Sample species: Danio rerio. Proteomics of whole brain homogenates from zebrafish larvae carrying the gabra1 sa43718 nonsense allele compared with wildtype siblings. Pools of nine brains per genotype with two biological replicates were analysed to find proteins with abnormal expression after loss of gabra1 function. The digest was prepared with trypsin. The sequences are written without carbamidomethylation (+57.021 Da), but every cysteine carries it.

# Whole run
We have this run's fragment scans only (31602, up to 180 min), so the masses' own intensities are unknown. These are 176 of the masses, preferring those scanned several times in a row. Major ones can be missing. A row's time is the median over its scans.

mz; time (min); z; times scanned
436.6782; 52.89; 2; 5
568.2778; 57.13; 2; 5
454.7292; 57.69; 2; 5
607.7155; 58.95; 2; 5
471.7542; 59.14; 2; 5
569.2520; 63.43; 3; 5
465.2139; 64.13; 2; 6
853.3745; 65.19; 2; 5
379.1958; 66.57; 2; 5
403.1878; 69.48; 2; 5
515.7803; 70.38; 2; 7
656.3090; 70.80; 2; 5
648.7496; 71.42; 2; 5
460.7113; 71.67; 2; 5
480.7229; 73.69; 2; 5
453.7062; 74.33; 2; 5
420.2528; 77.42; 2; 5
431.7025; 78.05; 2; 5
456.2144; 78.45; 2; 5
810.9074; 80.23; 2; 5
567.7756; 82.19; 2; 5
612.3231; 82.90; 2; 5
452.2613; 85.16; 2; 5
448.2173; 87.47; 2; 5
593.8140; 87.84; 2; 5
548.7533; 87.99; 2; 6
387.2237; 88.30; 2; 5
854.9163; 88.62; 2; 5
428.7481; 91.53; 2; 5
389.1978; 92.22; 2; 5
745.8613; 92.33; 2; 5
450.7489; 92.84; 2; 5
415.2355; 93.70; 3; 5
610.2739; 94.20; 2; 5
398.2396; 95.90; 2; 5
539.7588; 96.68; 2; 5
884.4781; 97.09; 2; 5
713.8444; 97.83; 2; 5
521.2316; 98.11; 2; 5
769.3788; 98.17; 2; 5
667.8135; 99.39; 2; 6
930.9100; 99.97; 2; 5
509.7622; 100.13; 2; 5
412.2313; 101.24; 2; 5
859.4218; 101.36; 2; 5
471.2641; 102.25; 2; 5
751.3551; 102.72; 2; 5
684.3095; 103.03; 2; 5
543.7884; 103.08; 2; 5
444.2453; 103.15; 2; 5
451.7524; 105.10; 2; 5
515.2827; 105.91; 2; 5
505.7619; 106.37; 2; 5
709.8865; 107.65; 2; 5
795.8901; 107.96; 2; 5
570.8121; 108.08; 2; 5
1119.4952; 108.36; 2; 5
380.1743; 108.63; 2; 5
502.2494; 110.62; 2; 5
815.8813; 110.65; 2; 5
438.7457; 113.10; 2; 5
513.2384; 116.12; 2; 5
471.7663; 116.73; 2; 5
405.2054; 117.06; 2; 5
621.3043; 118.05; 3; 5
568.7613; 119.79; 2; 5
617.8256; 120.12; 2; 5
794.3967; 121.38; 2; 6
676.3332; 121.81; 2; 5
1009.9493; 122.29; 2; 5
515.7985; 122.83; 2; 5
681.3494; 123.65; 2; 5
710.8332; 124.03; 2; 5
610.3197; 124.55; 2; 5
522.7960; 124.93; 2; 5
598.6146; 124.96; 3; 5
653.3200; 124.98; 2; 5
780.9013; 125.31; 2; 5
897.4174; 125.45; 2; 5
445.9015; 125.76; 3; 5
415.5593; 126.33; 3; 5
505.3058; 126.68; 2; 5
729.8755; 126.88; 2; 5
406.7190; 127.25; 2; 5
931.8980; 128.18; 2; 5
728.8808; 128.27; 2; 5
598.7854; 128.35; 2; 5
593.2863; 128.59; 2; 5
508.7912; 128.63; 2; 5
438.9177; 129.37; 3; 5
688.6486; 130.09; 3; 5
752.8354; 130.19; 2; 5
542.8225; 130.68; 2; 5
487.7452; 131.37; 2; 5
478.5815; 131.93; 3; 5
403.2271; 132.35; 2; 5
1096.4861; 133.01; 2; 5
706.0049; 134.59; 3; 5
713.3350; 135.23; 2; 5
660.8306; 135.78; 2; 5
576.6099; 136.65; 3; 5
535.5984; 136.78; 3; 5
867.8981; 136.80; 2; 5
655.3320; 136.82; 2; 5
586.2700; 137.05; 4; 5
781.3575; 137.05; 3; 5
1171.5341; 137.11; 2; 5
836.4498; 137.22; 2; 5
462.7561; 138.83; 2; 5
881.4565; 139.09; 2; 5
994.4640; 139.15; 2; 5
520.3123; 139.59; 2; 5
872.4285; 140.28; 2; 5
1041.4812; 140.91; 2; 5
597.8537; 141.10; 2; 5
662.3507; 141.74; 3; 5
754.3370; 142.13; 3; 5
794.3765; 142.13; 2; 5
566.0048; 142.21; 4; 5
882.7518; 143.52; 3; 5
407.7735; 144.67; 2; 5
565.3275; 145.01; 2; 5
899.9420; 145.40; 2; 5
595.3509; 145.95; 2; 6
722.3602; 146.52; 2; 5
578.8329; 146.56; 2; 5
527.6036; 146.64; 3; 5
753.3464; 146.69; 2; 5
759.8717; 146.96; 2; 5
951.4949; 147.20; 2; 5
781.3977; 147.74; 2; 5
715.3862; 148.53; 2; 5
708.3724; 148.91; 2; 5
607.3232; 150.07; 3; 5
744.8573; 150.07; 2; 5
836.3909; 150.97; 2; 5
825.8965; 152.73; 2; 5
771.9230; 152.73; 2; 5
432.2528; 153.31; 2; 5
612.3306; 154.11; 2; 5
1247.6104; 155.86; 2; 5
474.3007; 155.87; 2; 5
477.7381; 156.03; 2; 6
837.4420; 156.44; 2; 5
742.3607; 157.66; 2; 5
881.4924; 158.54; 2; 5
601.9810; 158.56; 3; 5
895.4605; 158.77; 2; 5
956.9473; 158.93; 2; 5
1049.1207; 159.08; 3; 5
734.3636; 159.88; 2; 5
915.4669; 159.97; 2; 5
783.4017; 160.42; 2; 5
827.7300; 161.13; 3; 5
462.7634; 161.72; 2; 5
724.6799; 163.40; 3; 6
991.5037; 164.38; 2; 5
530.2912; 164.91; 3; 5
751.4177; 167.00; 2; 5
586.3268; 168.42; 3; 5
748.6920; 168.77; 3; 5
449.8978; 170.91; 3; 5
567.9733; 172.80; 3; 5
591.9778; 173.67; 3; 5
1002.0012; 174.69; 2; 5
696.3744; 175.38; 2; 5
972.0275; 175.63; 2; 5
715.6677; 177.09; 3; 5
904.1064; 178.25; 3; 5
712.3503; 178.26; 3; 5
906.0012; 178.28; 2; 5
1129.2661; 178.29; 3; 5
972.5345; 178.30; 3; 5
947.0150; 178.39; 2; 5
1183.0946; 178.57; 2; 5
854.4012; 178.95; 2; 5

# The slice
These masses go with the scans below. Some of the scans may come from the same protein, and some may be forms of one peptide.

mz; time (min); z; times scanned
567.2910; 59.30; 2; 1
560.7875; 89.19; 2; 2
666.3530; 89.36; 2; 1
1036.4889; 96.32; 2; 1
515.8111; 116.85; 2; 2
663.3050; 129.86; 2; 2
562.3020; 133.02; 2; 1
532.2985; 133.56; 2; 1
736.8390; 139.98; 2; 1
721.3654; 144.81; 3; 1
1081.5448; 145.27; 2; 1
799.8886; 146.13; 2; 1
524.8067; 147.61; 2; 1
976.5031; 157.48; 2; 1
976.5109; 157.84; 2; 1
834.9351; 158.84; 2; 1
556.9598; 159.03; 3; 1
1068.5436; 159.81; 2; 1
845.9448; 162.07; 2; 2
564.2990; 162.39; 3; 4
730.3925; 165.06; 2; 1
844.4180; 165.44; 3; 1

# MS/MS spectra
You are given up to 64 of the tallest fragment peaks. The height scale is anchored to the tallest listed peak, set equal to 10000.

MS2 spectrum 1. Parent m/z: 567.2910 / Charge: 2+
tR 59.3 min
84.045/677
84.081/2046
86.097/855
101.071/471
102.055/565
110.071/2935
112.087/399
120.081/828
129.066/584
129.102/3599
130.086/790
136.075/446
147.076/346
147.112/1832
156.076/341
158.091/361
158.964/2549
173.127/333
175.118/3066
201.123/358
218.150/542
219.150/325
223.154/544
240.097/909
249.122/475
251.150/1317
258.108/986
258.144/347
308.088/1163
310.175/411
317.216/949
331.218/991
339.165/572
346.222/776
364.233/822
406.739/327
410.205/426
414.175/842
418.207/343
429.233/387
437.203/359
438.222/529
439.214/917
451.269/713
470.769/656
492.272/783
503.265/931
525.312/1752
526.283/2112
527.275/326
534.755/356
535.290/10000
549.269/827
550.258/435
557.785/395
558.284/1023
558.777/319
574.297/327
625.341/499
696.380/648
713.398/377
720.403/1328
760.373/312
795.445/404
Best hit: FEHPAGGYKK 90%
Protein: Retinoid isomerohydrolase (rpe65a, Q6PBW5)
What each peak is: 84.045 immonium E-H2O, 84.081 immonium K-NH3, 102.055 immonium E, 110.071 immonium H, 120.081 immonium F, 129.102 y1-H2O, 130.086 y1-NH3, 136.075 immonium Y, 147.112 y1, 249.122 a2, 414.175 b3, 429.233 y8++, 535.290 y5-NH3, 558.284 parent-H2O++, 558.777 parent-NH3++, 574.297 int. PAGGYK, 720.403 y7

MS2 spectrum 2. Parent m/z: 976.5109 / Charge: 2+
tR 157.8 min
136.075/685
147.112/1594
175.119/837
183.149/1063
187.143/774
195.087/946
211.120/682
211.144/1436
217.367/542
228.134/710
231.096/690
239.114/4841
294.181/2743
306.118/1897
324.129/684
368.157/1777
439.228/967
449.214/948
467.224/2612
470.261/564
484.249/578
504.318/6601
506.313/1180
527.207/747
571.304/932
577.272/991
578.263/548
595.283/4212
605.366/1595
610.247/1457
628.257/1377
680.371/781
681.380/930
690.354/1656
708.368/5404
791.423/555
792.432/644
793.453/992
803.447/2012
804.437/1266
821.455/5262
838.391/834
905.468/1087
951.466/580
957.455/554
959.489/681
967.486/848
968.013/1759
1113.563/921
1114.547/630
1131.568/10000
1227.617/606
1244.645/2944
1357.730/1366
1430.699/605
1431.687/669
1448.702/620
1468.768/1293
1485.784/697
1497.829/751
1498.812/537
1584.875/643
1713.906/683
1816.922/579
Best hit: HTEVQIIPENGETPLFK 99%
Protein: Gelsolin (gsnb, F1QQQ5)
What each peak is: 147.112 y1, 183.149 int. IP-CO, 211.120 a2, 211.144 int. IP, 228.134 int. VQ, 231.096 int. TE, 239.114 b2, 294.181 y2, 368.157 b3, 439.228 a4, 449.214 b4-H2O, 467.224 b4, 470.261 int. EVQI, 504.318 y4, 527.207 int. PENGE, 577.272 b5-H2O, 578.263 b5-NH3, 595.283 b5, 605.366 y5, 628.257 int. PENGET, 680.371 a6, 690.354 b6-H2O, 708.368 b6, 791.423 y7, 793.453 a7, 803.447 b7-H2O, 821.455 b7, 905.468 y8, 1113.563 y10-H2O, 1114.547 y10-NH3, 1131.568 y10, 1227.617 y11-NH3, 1244.645 y11, 1357.730 y12, 1430.699 b13-H2O, 1431.687 b13-NH3, 1448.702 b13, 1468.768 y13-NH3, 1485.784 y13, 1584.875 y14, 1713.906 y15

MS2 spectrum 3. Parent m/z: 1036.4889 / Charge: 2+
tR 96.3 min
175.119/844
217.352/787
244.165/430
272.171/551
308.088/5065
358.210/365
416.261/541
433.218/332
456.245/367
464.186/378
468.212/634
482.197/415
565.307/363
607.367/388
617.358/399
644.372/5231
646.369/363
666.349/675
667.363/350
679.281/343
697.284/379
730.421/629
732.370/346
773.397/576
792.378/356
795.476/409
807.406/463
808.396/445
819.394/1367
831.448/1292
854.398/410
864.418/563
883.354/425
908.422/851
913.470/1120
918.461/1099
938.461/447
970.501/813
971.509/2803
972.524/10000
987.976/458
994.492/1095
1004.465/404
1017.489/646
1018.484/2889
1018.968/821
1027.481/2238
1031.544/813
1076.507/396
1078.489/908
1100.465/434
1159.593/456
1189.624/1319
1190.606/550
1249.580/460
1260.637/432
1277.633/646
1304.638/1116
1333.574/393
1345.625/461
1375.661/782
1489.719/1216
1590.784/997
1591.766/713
Best hit: EQSHTNADGTIVSSGTNTPR 99%
Protein: non-specific serine/threonine protein kinase (csnk2a2b, E7FCZ6)
What each peak is: 175.119 y1, 272.171 y2, 464.186 b4-H2O, 482.197 b4, 679.281 b6-H2O, 697.284 b6, 732.370 y7, 819.394 y8, 864.418 y17++, 883.354 b8, 918.461 y9, 1027.481 parent-H2O++, 1031.544 y10, 1189.624 y12, 1304.638 y13, 1375.661 y14, 1489.719 y15, 1590.784 y16

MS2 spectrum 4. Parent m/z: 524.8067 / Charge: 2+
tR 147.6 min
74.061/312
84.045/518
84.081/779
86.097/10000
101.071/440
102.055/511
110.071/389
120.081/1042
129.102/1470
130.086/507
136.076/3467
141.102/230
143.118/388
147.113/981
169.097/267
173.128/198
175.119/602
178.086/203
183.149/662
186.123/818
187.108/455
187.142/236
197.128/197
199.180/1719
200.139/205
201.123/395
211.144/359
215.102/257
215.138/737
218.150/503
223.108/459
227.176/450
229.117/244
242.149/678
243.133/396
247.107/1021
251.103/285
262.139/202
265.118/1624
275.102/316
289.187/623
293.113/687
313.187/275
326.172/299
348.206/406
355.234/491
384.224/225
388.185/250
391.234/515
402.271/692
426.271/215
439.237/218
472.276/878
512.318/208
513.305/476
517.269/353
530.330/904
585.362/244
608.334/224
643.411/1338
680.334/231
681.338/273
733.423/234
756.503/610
Best hit: EYIIQLAAK 99%
Protein: Ciliary neurotrophic factor receptor (cntfr, A4JYQ0)
What each peak is: 84.045 immonium E-H2O, 84.081 immonium K-NH3, 86.097 immonium L/I, 101.071 immonium Q, 102.055 a1, 129.102 y1-H2O, 130.086 y1-NH3, 136.076 immonium Y, 147.113 y1, 199.180 int. II-CO, 200.139 y2-H2O, 201.123 y2-NH3, 218.150 y2, 227.176 int. II, 242.149 int. IQ, 265.118 a2, 275.102 b2-H2O, 289.187 y3, 293.113 b2, 313.187 int. QLA, 355.234 int. IIQ, 384.224 int. QLAA, 388.185 b3-H2O, 402.271 y4, 426.271 int. IQLA, 513.305 y5-NH3, 530.330 y5, 643.411 y6, 756.503 y7

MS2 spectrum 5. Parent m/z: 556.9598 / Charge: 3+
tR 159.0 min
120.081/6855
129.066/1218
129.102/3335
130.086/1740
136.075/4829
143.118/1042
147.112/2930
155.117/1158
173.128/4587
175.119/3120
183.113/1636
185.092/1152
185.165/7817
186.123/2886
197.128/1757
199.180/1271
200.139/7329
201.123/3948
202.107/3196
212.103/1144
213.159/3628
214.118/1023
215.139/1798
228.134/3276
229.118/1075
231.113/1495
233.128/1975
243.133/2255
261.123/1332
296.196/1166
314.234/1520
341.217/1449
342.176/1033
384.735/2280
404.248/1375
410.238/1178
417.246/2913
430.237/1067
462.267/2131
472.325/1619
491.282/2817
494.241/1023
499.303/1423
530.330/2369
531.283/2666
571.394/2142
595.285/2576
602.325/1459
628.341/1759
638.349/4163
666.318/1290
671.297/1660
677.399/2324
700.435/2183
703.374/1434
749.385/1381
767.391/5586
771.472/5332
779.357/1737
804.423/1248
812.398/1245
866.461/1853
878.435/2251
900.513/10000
Best hit: NLISLPYTTATATM[+15.9949]R 99%
Protein: Retinoid isomerohydrolase (rpe65a, Q6PBW5)
What each peak is: 136.075 immonium Y, 175.119 y1, 200.139 a2, 212.103 y3++, 228.134 b2, 341.217 b3, 410.238 b4-H2O, 430.237 y4-CH4SO, 494.241 y4, 531.283 y5-CH4SO, 595.285 y5, 602.325 y6-CH4SO, 666.318 y6, 703.374 y7-CH4SO, 804.423 y8-CH4SO
Likely also present: NVQAEEMVEFSSGLK, 3+, precursor 556.60. Ions: 147.112 y1, 214.118 b2, 342.176 b3, 404.248 y4, 491.282 y5, 638.349 y6, 671.297 b6, 767.391 y7, 866.461 y8

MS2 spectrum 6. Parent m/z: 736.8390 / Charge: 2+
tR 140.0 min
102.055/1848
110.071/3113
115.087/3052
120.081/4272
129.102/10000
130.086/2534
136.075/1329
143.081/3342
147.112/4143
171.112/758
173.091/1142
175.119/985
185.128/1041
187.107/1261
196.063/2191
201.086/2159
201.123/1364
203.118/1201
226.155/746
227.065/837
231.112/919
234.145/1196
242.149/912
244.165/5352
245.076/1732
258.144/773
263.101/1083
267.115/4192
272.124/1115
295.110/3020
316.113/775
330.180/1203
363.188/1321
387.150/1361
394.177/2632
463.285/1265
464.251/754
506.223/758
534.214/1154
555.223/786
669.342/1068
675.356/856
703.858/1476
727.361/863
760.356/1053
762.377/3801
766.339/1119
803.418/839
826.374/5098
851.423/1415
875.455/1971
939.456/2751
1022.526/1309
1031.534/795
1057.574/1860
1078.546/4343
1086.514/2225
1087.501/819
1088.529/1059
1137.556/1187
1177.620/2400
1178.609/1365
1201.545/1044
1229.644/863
Best hit: AAEDFISQM[+15.9949]GYPK 99%
Protein: Gelsolin (gsnb, F1QQQ5)
What each peak is: 102.055 immonium E, 115.087 a2, 120.081 immonium F, 129.102 y1-H2O, 130.086 y1-NH3, 136.075 immonium Y, 143.081 b2, 147.112 y1, 226.155 y2-H2O, 244.165 y2, 272.124 b3, 316.113 int. AED, 387.150 b4, 464.251 y4, 506.223 a5, 534.214 b5, 762.377 y7-CH4SO, 826.374 y7, 875.455 y8-CH4SO, 939.456 y8, 1022.526 y9-CH4SO, 1086.514 y9, 1137.556 y10-CH4SO, 1201.545 y10

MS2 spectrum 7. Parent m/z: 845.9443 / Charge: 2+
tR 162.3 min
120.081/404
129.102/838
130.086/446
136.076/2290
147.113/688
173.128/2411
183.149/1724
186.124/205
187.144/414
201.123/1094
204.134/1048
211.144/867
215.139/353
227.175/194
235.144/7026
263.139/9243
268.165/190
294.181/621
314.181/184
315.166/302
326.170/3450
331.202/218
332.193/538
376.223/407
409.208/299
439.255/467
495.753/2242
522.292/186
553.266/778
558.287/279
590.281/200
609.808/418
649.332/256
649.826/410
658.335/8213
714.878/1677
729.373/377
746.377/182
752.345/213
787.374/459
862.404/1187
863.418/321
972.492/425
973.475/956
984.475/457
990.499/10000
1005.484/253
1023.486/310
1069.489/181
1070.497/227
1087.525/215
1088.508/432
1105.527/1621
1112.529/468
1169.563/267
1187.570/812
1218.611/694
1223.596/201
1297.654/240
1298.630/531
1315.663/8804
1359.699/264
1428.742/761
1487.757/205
Best hit: YVIPLDPFREEQGK 99%
Protein: Retinoid isomerohydrolase (rpe65a, Q6PBW5)
What each peak is: 120.081 immonium F, 129.102 y1-H2O, 130.086 y1-NH3, 136.076 immonium Y, 147.113 y1, 183.149 int. IP-CO, 186.124 y2-H2O, 204.134 y2, 211.144 int. IP, 235.144 a2, 263.139 b2, 314.181 y3-H2O, 315.166 y3-NH3, 326.170 int. PLD, 332.193 y3, 376.223 b3, 439.255 int. IPLD, 495.753 y8++, 553.266 y9++, 590.281 y5, 609.808 y10++, 649.332 y11-H2O++, 649.826 y11-NH3++, 658.335 y11++, 714.878 y12++, 746.377 y6, 787.374 int. PFREEQ, 972.492 y8-H2O, 973.475 y8-NH3, 990.499 y8, 1087.525 y9-H2O, 1088.508 y9-NH3, 1105.527 y9, 1218.611 y10, 1297.654 y11-H2O, 1298.630 y11-NH3, 1315.663 y11, 1359.699 b11, 1428.742 y12, 1487.757 b12
Likely also present: TVLSANAEHTAQIEGLM[+15.9949]DDIDFK, 3+, precursor 845.41. Ions: 201.123 b2, 294.181 y2, 409.208 y3, 522.292 y4, 752.345 y6, 1069.489 y9, 1223.596 b12

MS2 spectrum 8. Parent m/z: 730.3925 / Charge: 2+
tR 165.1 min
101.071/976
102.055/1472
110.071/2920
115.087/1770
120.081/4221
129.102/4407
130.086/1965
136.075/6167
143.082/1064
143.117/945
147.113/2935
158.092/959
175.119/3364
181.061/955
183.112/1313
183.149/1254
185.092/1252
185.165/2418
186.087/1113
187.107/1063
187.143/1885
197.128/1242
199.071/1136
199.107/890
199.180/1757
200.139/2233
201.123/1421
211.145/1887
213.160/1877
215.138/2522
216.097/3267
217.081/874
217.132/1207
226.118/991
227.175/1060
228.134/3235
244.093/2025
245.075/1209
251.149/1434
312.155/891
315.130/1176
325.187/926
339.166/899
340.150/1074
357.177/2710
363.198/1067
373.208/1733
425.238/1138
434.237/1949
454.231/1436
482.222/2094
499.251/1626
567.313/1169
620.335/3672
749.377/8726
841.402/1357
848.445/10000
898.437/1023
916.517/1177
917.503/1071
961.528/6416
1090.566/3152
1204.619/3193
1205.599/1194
Best hit: AALNELVESVATSR 99%
Protein: Serine/threonine protein phosphatase 2A regulatory subunit (ppp2r5b, F1Q9Y3)
What each peak is: 102.055 immonium E, 115.087 a2, 143.082 b2, 158.092 y1-NH3, 175.119 y1, 339.166 int. LNE-H2O, 357.177 int. LNE, 363.198 y3, 434.237 y4, 482.222 b5-NH3, 499.251 b5, 620.335 y6, 749.377 y7, 848.445 y8, 961.528 y9, 1090.566 y10, 1204.619 y11

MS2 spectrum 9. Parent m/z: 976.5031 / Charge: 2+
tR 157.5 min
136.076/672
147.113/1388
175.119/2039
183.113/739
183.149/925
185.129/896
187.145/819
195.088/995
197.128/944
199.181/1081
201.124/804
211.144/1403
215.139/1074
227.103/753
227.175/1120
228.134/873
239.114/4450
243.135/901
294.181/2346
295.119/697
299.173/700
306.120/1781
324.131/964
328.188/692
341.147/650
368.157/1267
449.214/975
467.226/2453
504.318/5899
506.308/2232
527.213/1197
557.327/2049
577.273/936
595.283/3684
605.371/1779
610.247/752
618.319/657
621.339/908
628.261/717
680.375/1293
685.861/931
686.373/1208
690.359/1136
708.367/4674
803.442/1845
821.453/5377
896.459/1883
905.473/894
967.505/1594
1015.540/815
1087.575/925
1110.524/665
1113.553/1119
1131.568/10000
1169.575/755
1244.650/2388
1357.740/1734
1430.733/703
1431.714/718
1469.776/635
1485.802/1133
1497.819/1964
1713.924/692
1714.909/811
Same precursor as scan 2 and at about the same time. The peaks in common include scan 2's y2, y4, y5, y8, y10, y11, y12 and y13.
Best hit: HTEVQIIPENGETPLFK 90%
Protein: Gelsolin (gsnb, F1QQQ5)
What each peak is: 147.113 y1, 183.149 int. IP-CO, 199.181 int. II-CO, 211.144 int. IP, 227.103 int. PE, 227.175 int. II, 228.134 int. VQ, 239.114 b2, 294.181 y2, 341.147 int. PEN, 368.157 b3, 449.214 b4-H2O, 467.226 b4, 504.318 y4, 527.213 int. PENGE, 577.273 b5-H2O, 595.283 b5, 605.371 y5, 628.261 int. PENGET, 680.375 a6, 690.359 b6-H2O, 708.367 b6, 803.442 b7-H2O, 821.453 b7, 905.473 y8, 967.505 parent-H2O++, 1113.553 y10-H2O, 1131.568 y10, 1244.650 y11, 1357.740 y12, 1485.802 y13

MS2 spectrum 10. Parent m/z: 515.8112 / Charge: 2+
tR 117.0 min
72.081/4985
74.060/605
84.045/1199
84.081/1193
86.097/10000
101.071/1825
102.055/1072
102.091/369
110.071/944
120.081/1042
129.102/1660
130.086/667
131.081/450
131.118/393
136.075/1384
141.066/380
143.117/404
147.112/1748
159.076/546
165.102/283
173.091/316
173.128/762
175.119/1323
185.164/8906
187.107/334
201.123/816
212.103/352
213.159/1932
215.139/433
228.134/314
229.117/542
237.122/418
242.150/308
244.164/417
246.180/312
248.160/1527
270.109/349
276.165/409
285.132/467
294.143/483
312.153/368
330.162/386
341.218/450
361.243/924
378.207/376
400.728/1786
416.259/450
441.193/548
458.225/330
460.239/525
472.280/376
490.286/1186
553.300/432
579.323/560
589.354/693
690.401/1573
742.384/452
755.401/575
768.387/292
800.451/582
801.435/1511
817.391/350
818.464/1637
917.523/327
Best hit: LVQTVELTK 99%
Protein: Glia maturation factor (gmfb, Q7ZUD3)
What each peak is: 72.081 immonium V, 74.060 immonium T, 84.045 immonium E-H2O, 84.081 immonium K-NH3, 86.097 immonium L/I, 101.071 immonium Q, 102.055 immonium E, 129.102 y1-H2O, 130.086 y1-NH3, 147.112 y1, 173.128 int. TV-CO, 185.164 a2, 201.123 int. TV, 213.159 b2, 215.139 int. LT, 228.134 int. VQ, 229.117 int. VE, 248.160 y2, 312.153 int. TVE-H2O, 330.162 int. TVE, 341.218 b3, 361.243 y3, 400.728 y7-H2O++, 458.225 int. QTVE, 472.280 y4-H2O, 490.286 y4, 589.354 y5, 690.401 y6, 800.451 y7-H2O, 801.435 y7-NH3, 818.464 y7, 917.523 y8

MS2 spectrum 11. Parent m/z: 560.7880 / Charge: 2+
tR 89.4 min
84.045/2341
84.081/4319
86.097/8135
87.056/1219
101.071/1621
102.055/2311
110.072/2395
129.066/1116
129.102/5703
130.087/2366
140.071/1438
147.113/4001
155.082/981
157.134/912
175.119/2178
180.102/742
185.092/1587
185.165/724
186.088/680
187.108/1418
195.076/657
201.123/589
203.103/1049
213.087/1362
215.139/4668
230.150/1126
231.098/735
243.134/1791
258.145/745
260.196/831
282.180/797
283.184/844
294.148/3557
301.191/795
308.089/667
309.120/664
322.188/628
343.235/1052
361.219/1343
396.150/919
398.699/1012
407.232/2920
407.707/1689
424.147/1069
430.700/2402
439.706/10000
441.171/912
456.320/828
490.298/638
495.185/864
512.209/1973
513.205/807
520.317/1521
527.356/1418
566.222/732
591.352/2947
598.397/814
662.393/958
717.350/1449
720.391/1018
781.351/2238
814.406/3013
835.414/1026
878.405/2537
Best hit: ETNNAAIIM[+15.9949]K 99%
Protein: Glia maturation factor (gmfb, Q7ZUD3)
What each peak is: 84.045 immonium E-H2O, 84.081 immonium K-NH3, 86.097 immonium L/I, 87.056 immonium N, 102.055 a1, 129.102 y1-H2O, 130.087 y1-NH3, 147.113 y1, 203.103 a2, 213.087 b2-H2O, 230.150 y2-CH4SO, 231.098 b2, 294.148 y2, 343.235 y3-CH4SO, 407.232 y3, 441.171 b4-H2O, 456.320 y4-CH4SO, 512.209 b5-H2O, 520.317 y4, 527.356 y5-CH4SO, 591.352 y5, 598.397 y6-CH4SO, 662.393 y6

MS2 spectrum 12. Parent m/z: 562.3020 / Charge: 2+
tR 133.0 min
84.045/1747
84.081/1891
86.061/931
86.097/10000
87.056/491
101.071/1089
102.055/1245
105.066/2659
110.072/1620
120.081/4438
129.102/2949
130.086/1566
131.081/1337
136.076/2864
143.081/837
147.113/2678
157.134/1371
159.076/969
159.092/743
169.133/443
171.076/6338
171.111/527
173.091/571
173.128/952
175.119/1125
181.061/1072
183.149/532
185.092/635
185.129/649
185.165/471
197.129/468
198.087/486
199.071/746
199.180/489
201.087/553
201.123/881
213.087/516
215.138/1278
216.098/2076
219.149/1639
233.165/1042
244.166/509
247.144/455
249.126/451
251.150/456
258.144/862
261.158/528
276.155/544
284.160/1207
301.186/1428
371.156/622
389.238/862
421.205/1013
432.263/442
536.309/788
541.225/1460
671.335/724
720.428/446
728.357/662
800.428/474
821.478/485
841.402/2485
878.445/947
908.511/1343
Best hit: SQSTALFLEK 99%
Protein: U3 small nucleolar ribonucleoprotein protein IMP3 (imp3, A0A2R8QAU3)
What each peak is: 84.045 immonium E-H2O, 84.081 immonium K-NH3, 86.097 immonium L/I, 101.071 immonium Q, 102.055 immonium E, 120.081 immonium F, 129.102 y1-H2O, 130.086 y1-NH3, 147.113 y1, 198.087 b2-H2O, 199.071 b2-NH3, 216.098 b2, 258.144 y2-H2O, 276.155 y2, 389.238 y3, 536.309 y4, 720.428 y6, 821.478 y7, 908.511 y8

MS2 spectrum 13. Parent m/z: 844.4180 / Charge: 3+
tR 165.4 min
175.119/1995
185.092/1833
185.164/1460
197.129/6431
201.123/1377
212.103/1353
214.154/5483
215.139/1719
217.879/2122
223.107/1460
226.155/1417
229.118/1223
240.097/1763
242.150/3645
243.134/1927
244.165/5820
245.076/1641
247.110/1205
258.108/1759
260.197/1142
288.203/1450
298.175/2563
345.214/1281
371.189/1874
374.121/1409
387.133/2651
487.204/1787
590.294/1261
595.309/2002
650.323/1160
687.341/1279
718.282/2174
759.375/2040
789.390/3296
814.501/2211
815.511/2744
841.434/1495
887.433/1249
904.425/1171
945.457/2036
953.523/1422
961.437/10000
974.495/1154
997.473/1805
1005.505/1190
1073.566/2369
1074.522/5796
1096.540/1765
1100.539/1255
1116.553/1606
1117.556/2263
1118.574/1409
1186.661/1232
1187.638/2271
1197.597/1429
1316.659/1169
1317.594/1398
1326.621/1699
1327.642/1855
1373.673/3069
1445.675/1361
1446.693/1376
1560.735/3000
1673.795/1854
Best hit: QIIEQM[+15.9949]VIDEELLGDGHSYTPK 99%
Protein: Proteasome subunit beta (psmb4, A8E7N8)
What each peak is: 214.154 a2, 226.155 y2-H2O, 242.150 b2, 244.165 y2, 345.214 y3, 374.121 int. DEE, 487.204 int. IDEE, 595.309 y5, 650.323 y12-NH3++, 759.375 b6, 789.390 y7, 904.425 y8, 953.523 b8-H2O, 961.437 y9, 1074.522 y10, 1197.597 b10-H2O, 1316.659 y12, 1326.621 b11-H2O, 1445.675 y13, 1560.735 y14, 1673.795 y15

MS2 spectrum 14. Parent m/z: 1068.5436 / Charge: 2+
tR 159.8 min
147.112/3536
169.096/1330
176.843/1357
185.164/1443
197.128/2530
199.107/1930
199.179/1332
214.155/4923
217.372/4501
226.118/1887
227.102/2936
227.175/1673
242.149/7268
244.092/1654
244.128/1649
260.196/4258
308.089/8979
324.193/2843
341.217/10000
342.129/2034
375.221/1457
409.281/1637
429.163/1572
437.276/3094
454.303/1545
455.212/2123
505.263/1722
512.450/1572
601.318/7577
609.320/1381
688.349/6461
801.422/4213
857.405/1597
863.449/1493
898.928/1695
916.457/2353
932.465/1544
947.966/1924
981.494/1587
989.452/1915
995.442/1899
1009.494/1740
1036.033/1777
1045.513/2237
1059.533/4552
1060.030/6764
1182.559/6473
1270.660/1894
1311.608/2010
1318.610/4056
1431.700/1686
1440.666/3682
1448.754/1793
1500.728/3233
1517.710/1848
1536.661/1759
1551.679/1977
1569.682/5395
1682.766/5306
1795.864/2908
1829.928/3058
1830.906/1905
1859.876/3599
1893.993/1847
Best hit: QLVILEEEHEDISPEDLK 99%
Protein: Glia maturation factor (gmfb, Q7ZUD3)
What each peak is: 147.112 y1, 199.107 int. PE-CO, 199.179 int. IL-CO, 214.155 a2, 227.102 int. PE, 227.175 int. IL, 242.149 b2, 260.196 y2, 324.193 b3-NH3, 341.217 b3, 342.129 int. PED, 375.221 y3, 429.163 int. SPED, 437.276 b4-NH3, 454.303 b4, 455.212 int. PEDL, 601.318 y5, 688.349 y6, 801.422 y7, 916.457 y8, 947.966 y16++, 1045.513 y9, 1059.533 parent-H2O++, 1060.030 parent-NH3++, 1182.559 y10, 1311.608 y11, 1318.610 b11-NH3, 1431.700 b12-NH3, 1551.679 y13-H2O, 1569.682 y13, 1682.766 y14, 1795.864 y15

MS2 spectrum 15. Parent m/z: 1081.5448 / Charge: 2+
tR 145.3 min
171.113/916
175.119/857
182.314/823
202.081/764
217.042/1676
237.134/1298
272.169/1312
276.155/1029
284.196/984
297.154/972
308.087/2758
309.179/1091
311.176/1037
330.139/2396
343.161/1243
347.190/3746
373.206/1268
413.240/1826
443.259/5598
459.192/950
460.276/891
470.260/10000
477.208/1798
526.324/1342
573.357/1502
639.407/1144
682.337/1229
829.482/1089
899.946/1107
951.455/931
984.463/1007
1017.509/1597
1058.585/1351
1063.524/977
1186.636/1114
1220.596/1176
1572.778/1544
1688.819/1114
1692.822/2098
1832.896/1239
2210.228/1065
Best hit: ASTTISFEESSIVKPDPPEK 90%
Protein: Ciliary neurotrophic factor receptor (cntfr, A4JYQ0)
What each peak is: 276.155 y2, 343.161 b4-H2O, 373.206 y3, 470.260 y4, 682.337 y6, 1688.819 y15, 1692.822 b16

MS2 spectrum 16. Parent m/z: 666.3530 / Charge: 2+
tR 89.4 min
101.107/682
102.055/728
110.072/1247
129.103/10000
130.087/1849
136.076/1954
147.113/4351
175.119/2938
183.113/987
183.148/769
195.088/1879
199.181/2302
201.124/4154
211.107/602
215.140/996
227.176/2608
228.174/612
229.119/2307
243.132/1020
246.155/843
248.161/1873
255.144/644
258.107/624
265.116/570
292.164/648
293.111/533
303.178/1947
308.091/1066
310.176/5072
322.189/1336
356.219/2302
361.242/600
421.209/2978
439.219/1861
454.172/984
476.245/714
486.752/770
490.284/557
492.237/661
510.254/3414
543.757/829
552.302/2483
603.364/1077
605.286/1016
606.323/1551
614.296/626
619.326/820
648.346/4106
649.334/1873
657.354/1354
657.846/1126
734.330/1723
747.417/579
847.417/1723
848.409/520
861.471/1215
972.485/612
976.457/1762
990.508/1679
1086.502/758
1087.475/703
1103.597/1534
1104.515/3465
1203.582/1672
Best hit: EVIENKEEITK 90%
Protein: Proteasome subunit beta (psmb4, A8E7N8)
What each peak is: 101.107 immonium K, 102.055 a1, 129.103 y1-H2O, 130.087 y1-NH3, 147.113 y1, 201.124 a2, 211.107 b2-H2O, 229.119 b2, 248.161 y2, 361.242 y3, 486.752 y8-H2O++, 490.284 y4, 552.302 y9++, 619.326 y5, 657.354 parent-H2O++, 657.846 parent-NH3++, 747.417 y6, 861.471 y7, 972.485 y8-H2O, 990.508 y8, 1103.597 y9
Likely also present: KVQELEETAER, 2+, precursor 666.35. Ions: 175.119 y1, 476.245 y4, 605.286 y5, 734.330 y6, 847.417 y7, 976.457 y8, 1104.515 y9, 1203.582 y10

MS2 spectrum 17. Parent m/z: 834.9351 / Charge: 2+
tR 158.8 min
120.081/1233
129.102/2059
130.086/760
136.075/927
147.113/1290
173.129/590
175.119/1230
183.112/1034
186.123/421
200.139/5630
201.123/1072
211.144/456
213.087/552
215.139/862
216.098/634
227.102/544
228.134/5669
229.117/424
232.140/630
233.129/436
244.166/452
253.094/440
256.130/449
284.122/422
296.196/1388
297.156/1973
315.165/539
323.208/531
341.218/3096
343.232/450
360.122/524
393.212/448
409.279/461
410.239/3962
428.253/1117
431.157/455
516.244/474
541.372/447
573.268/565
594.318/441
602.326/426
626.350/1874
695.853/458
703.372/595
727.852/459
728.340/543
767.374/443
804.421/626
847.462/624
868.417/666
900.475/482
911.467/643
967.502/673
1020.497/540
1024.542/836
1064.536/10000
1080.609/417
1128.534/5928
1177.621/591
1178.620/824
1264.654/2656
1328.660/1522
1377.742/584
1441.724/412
The same neutral mass as scan 5, at another charge and at about the same time. Shared peaks include scan 5's b2, b3 and y1.
Best hit: NLISLPYTTATATM[+15.9949]R 99%
Protein: Retinoid isomerohydrolase (rpe65a, Q6PBW5)
What each peak is: 136.075 immonium Y, 173.129 int. IS-CO, 175.119 y1, 183.112 int. IS-H2O, 200.139 a2, 201.123 int. IS, 211.144 int. LP, 228.134 b2, 323.208 b3-H2O, 341.218 b3, 410.239 b4-H2O, 428.253 b4, 516.244 y9++, 602.326 y6-CH4SO, 703.372 y7-CH4SO, 767.374 y7, 804.421 y8-CH4SO, 868.417 y8, 1064.536 y10-CH4SO, 1128.534 y10, 1177.621 y11-CH4SO, 1178.620 y11-CH4SO isotope, 1264.654 y12-CH4SO, 1328.660 y12, 1377.742 y13-CH4SO, 1441.724 y13

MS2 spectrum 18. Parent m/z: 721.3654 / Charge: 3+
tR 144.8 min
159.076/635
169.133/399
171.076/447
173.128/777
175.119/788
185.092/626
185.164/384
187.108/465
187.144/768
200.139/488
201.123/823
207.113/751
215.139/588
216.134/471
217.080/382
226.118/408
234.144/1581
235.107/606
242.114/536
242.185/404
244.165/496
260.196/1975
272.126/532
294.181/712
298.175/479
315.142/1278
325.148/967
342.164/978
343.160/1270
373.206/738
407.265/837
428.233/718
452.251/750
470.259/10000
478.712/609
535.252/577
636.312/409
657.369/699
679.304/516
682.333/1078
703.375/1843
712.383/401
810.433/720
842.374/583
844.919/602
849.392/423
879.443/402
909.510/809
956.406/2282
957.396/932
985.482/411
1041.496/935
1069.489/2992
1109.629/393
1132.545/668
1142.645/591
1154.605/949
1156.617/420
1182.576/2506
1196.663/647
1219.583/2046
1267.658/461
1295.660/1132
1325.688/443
The same neutral mass as scan 15, at another charge and at about the same time. Shared peaks include that scan's y3, y4 and y6.
Best hit: ASTTISFEESSIVKPDPPEK 99%
Protein: Ciliary neurotrophic factor receptor (cntfr, A4JYQ0)
What each peak is: 159.076 b2, 187.108 y3++, 242.114 b3-H2O, 343.160 b4-H2O, 373.206 y3, 452.251 y4-H2O, 470.259 y4, 682.333 y6, 810.433 y7, 844.919 y15++, 909.510 y8, 1109.629 y10, 1196.663 y11, 1325.688 y12

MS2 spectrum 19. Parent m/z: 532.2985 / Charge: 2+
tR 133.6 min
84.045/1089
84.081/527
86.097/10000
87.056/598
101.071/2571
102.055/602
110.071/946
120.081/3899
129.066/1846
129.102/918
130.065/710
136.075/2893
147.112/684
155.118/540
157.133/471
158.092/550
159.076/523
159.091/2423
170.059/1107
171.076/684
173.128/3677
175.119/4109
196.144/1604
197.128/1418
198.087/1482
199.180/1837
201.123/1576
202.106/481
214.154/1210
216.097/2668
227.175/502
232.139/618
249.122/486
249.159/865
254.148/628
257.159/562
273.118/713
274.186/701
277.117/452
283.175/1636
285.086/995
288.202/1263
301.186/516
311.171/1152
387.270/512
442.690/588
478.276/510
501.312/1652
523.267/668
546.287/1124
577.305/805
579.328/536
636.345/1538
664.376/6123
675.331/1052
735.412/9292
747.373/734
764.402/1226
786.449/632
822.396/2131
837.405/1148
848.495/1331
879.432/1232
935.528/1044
Best hit: GASLAYNIVR 99%
Protein: Retinoid isomerohydrolase (rpe65a, Q6PBW5)
What each peak is: 86.097 immonium L/I, 87.056 immonium N, 101.071 a2, 129.066 b2, 136.075 immonium Y, 158.092 y1-NH3, 159.076 int. AS, 173.128 int. SL-CO, 175.119 y1, 198.087 b3-H2O, 201.123 int. SL, 216.097 b3, 257.159 y2-NH3, 274.186 y2, 311.171 b4-H2O, 387.270 y3, 501.312 y4, 664.376 y5, 735.412 y6, 848.495 y7, 935.528 y8
Likely also present: WDQGTFVGR, 2+, precursor 533.26. Ions: 232.139 y2, 478.276 y4, 636.345 y6, 764.402 y7, 879.432 y8

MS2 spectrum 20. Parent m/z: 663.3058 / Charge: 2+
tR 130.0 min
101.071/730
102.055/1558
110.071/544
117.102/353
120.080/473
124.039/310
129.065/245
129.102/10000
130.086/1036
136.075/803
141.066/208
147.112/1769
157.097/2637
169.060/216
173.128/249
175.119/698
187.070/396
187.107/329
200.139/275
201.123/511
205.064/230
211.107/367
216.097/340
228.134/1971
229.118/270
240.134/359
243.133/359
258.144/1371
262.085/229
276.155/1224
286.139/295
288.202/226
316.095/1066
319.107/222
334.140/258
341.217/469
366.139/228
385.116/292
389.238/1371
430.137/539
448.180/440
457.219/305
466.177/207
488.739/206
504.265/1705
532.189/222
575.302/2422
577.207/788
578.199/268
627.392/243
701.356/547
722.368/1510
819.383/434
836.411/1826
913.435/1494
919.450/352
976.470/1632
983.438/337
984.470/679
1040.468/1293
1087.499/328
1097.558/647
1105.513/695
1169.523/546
Best hit: GVEGM[+15.9949]NFADIEK 99%
Protein: Dihydrolipoyllysine-residue succinyltransferase component of 2-oxoglutarate dehydrogenase complex, mitochondrial (dlst, Q7ZVL3)
What each peak is: 102.055 immonium E, 120.080 immonium F, 129.102 a2, 130.086 y1-NH3, 147.112 y1, 157.097 b2, 169.060 int. EG-H2O, 187.070 int. EG, 201.123 int. VE-CO, 205.064 int. GM[+15.9949], 211.107 int. VE-H2O, 229.118 int. VE, 243.133 int. IE, 258.144 a3, 262.085 int. M[+15.9949]N, 276.155 y2, 286.139 b3, 319.107 int. GM[+15.9949]N, 334.140 int. FAD, 389.238 y3, 448.180 int. NFAD, 466.177 int. GM[+15.9949]NF, 504.265 y4, 575.302 y5, 722.368 y6, 819.383 y7-NH3, 836.411 y7, 919.450 y8-CH4SO, 976.470 y9-CH4SO, 983.438 y8, 1040.468 y9, 1105.513 y10-CH4SO
Likely also present: VQIAPDSGGLPDR, 2+, precursor 662.85. Ions: 175.119 y1, 228.134 b2, 341.217 b3, 701.356 y7, 913.435 y9, 984.470 y10, 1097.558 y11

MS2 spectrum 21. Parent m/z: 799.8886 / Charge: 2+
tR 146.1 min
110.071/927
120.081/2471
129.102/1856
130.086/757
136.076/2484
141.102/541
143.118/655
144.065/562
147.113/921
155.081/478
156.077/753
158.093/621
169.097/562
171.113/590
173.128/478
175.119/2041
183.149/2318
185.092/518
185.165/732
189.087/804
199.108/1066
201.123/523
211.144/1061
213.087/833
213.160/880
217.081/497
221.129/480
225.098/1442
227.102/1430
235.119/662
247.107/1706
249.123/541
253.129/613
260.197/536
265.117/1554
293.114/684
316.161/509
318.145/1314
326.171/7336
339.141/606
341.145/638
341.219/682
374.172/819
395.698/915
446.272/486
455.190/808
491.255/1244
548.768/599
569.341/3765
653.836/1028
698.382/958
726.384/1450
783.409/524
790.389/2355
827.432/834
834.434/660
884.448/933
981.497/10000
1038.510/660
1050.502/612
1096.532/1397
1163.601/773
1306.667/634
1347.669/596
Best hit: EYPLDPGEEPPTVR 99%
Protein: FERM domain-containing protein 4A isoform X1 (frmd4a, A0A8M3AJF7)
What each peak is: 136.076 immonium Y, 158.093 y1-NH3, 175.119 y1, 265.117 a2, 293.114 b2, 326.171 int. PLD, 491.255 y9++, 548.768 y10++, 569.341 y5, 653.836 y12++, 698.382 y6, 827.432 y7, 884.448 y8, 981.497 y9, 1096.532 y10, 1306.667 y12

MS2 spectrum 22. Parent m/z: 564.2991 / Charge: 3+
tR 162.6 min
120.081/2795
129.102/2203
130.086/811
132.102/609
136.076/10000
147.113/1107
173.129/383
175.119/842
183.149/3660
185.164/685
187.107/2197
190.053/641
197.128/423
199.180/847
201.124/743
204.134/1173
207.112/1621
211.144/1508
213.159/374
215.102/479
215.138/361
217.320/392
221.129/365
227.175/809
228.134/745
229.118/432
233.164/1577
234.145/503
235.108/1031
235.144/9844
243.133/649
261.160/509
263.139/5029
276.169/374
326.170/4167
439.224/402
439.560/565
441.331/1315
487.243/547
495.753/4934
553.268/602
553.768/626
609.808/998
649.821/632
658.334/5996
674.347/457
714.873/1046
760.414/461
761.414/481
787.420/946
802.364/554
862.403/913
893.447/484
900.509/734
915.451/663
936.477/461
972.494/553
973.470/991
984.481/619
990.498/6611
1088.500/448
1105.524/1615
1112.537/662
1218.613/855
The same neutral mass as scan 7, in a different charge state and at about the same time. Recurring here: that scan's y8, y8++, y9, y9++, y10, y10++, y11++ and y12++.
Best hit: YVIPLDPFREEQGK 99%
Protein: Retinoid isomerohydrolase (rpe65a, Q6PBW5)
What each peak is: 120.081 immonium F, 129.102 y1-H2O, 130.086 y1-NH3, 136.076 immonium Y, 147.113 y1, 183.149 int. IP-CO, 185.164 int. VI-CO, 187.107 y2-NH3, 201.124 int. LD-CO, 204.134 y2, 211.144 int. IP, 213.159 int. VI, 229.118 int. LD, 235.144 a2, 263.139 b2, 326.170 int. PLD, 439.224 y11+++, 439.560 y11+++ isotope, 487.243 y8-NH3++, 495.753 y8++, 553.268 y9++, 553.768 y9++ isotope, 609.808 y10++, 649.821 y11-NH3++, 658.334 y11++, 714.873 y12++, 893.447 y7, 972.494 y8-H2O, 973.470 y8-NH3, 990.498 y8, 1088.500 y9-NH3, 1105.524 y9, 1218.613 y10

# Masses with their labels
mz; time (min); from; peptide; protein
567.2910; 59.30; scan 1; FEHPAGGYKK; rpe65a
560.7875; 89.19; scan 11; ETNNAAIIM[+15.9949]K; gmfb
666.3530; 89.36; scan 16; EVIENKEEITK; psmb4
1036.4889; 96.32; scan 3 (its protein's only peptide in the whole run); EQSHTNADGTIVSSGTNTPR; csnk2a2b (rests on one peptide)
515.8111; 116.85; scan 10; LVQTVELTK; gmfb
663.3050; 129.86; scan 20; GVEGM[+15.9949]NFADIEK; dlst
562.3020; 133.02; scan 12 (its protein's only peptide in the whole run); SQSTALFLEK; imp3 (rests on one peptide)
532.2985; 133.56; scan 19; GASLAYNIVR; rpe65a
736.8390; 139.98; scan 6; AAEDFISQM[+15.9949]GYPK; gsnb
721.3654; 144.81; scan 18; ASTTISFEESSIVKPDPPEK; cntfr
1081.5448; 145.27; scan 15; ASTTISFEESSIVKPDPPEK; cntfr
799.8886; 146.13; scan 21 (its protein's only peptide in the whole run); EYPLDPGEEPPTVR; frmd4a (rests on one peptide)
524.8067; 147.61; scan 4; EYIIQLAAK; cntfr
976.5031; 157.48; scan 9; HTEVQIIPENGETPLFK; gsnb
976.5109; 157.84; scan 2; HTEVQIIPENGETPLFK; gsnb
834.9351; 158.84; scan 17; NLISLPYTTATATM[+15.9949]R; rpe65a
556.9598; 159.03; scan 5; NLISLPYTTATATM[+15.9949]R; rpe65a
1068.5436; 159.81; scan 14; QLVILEEEHEDISPEDLK; gmfb
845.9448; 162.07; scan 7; YVIPLDPFREEQGK; rpe65a
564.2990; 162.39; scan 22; YVIPLDPFREEQGK; rpe65a
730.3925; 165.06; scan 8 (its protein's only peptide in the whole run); AALNELVESVATSR; ppp2r5b (rests on one peptide)
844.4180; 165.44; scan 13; QIIEQM[+15.9949]VIDEELLGDGHSYTPK; psmb4

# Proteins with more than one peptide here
- Scans 1, 5, 7, 17, 19 and 22: 4 peptides of Retinoid isomerohydrolase (rpe65a, Q6PBW5). These scans cover residues 5-14, 199-208 and 368-396 of its 531 residues.
- Scans 2, 6 and 9: 2 peptides of Gelsolin (gsnb, F1QQQ5). These scans cover residues 308-337 of its 728 residues.
- Scans 4, 15 and 18: 2 peptides of Ciliary neurotrophic factor receptor (cntfr, A4JYQ0). These scans cover residues 189-208 and 274-282 of its 357 residues.
- Scans 10, 11 and 14: 3 peptides of Glia maturation factor (gmfb, Q7ZUD3). These scans cover residues 26-35, 41-58 and 111-119 of its 142 residues.
- Scans 13 and 16: 2 peptides of Proteasome subunit beta (psmb4, A8E7N8). These scans cover residues 102-123 and 189-199 of its 256 residues.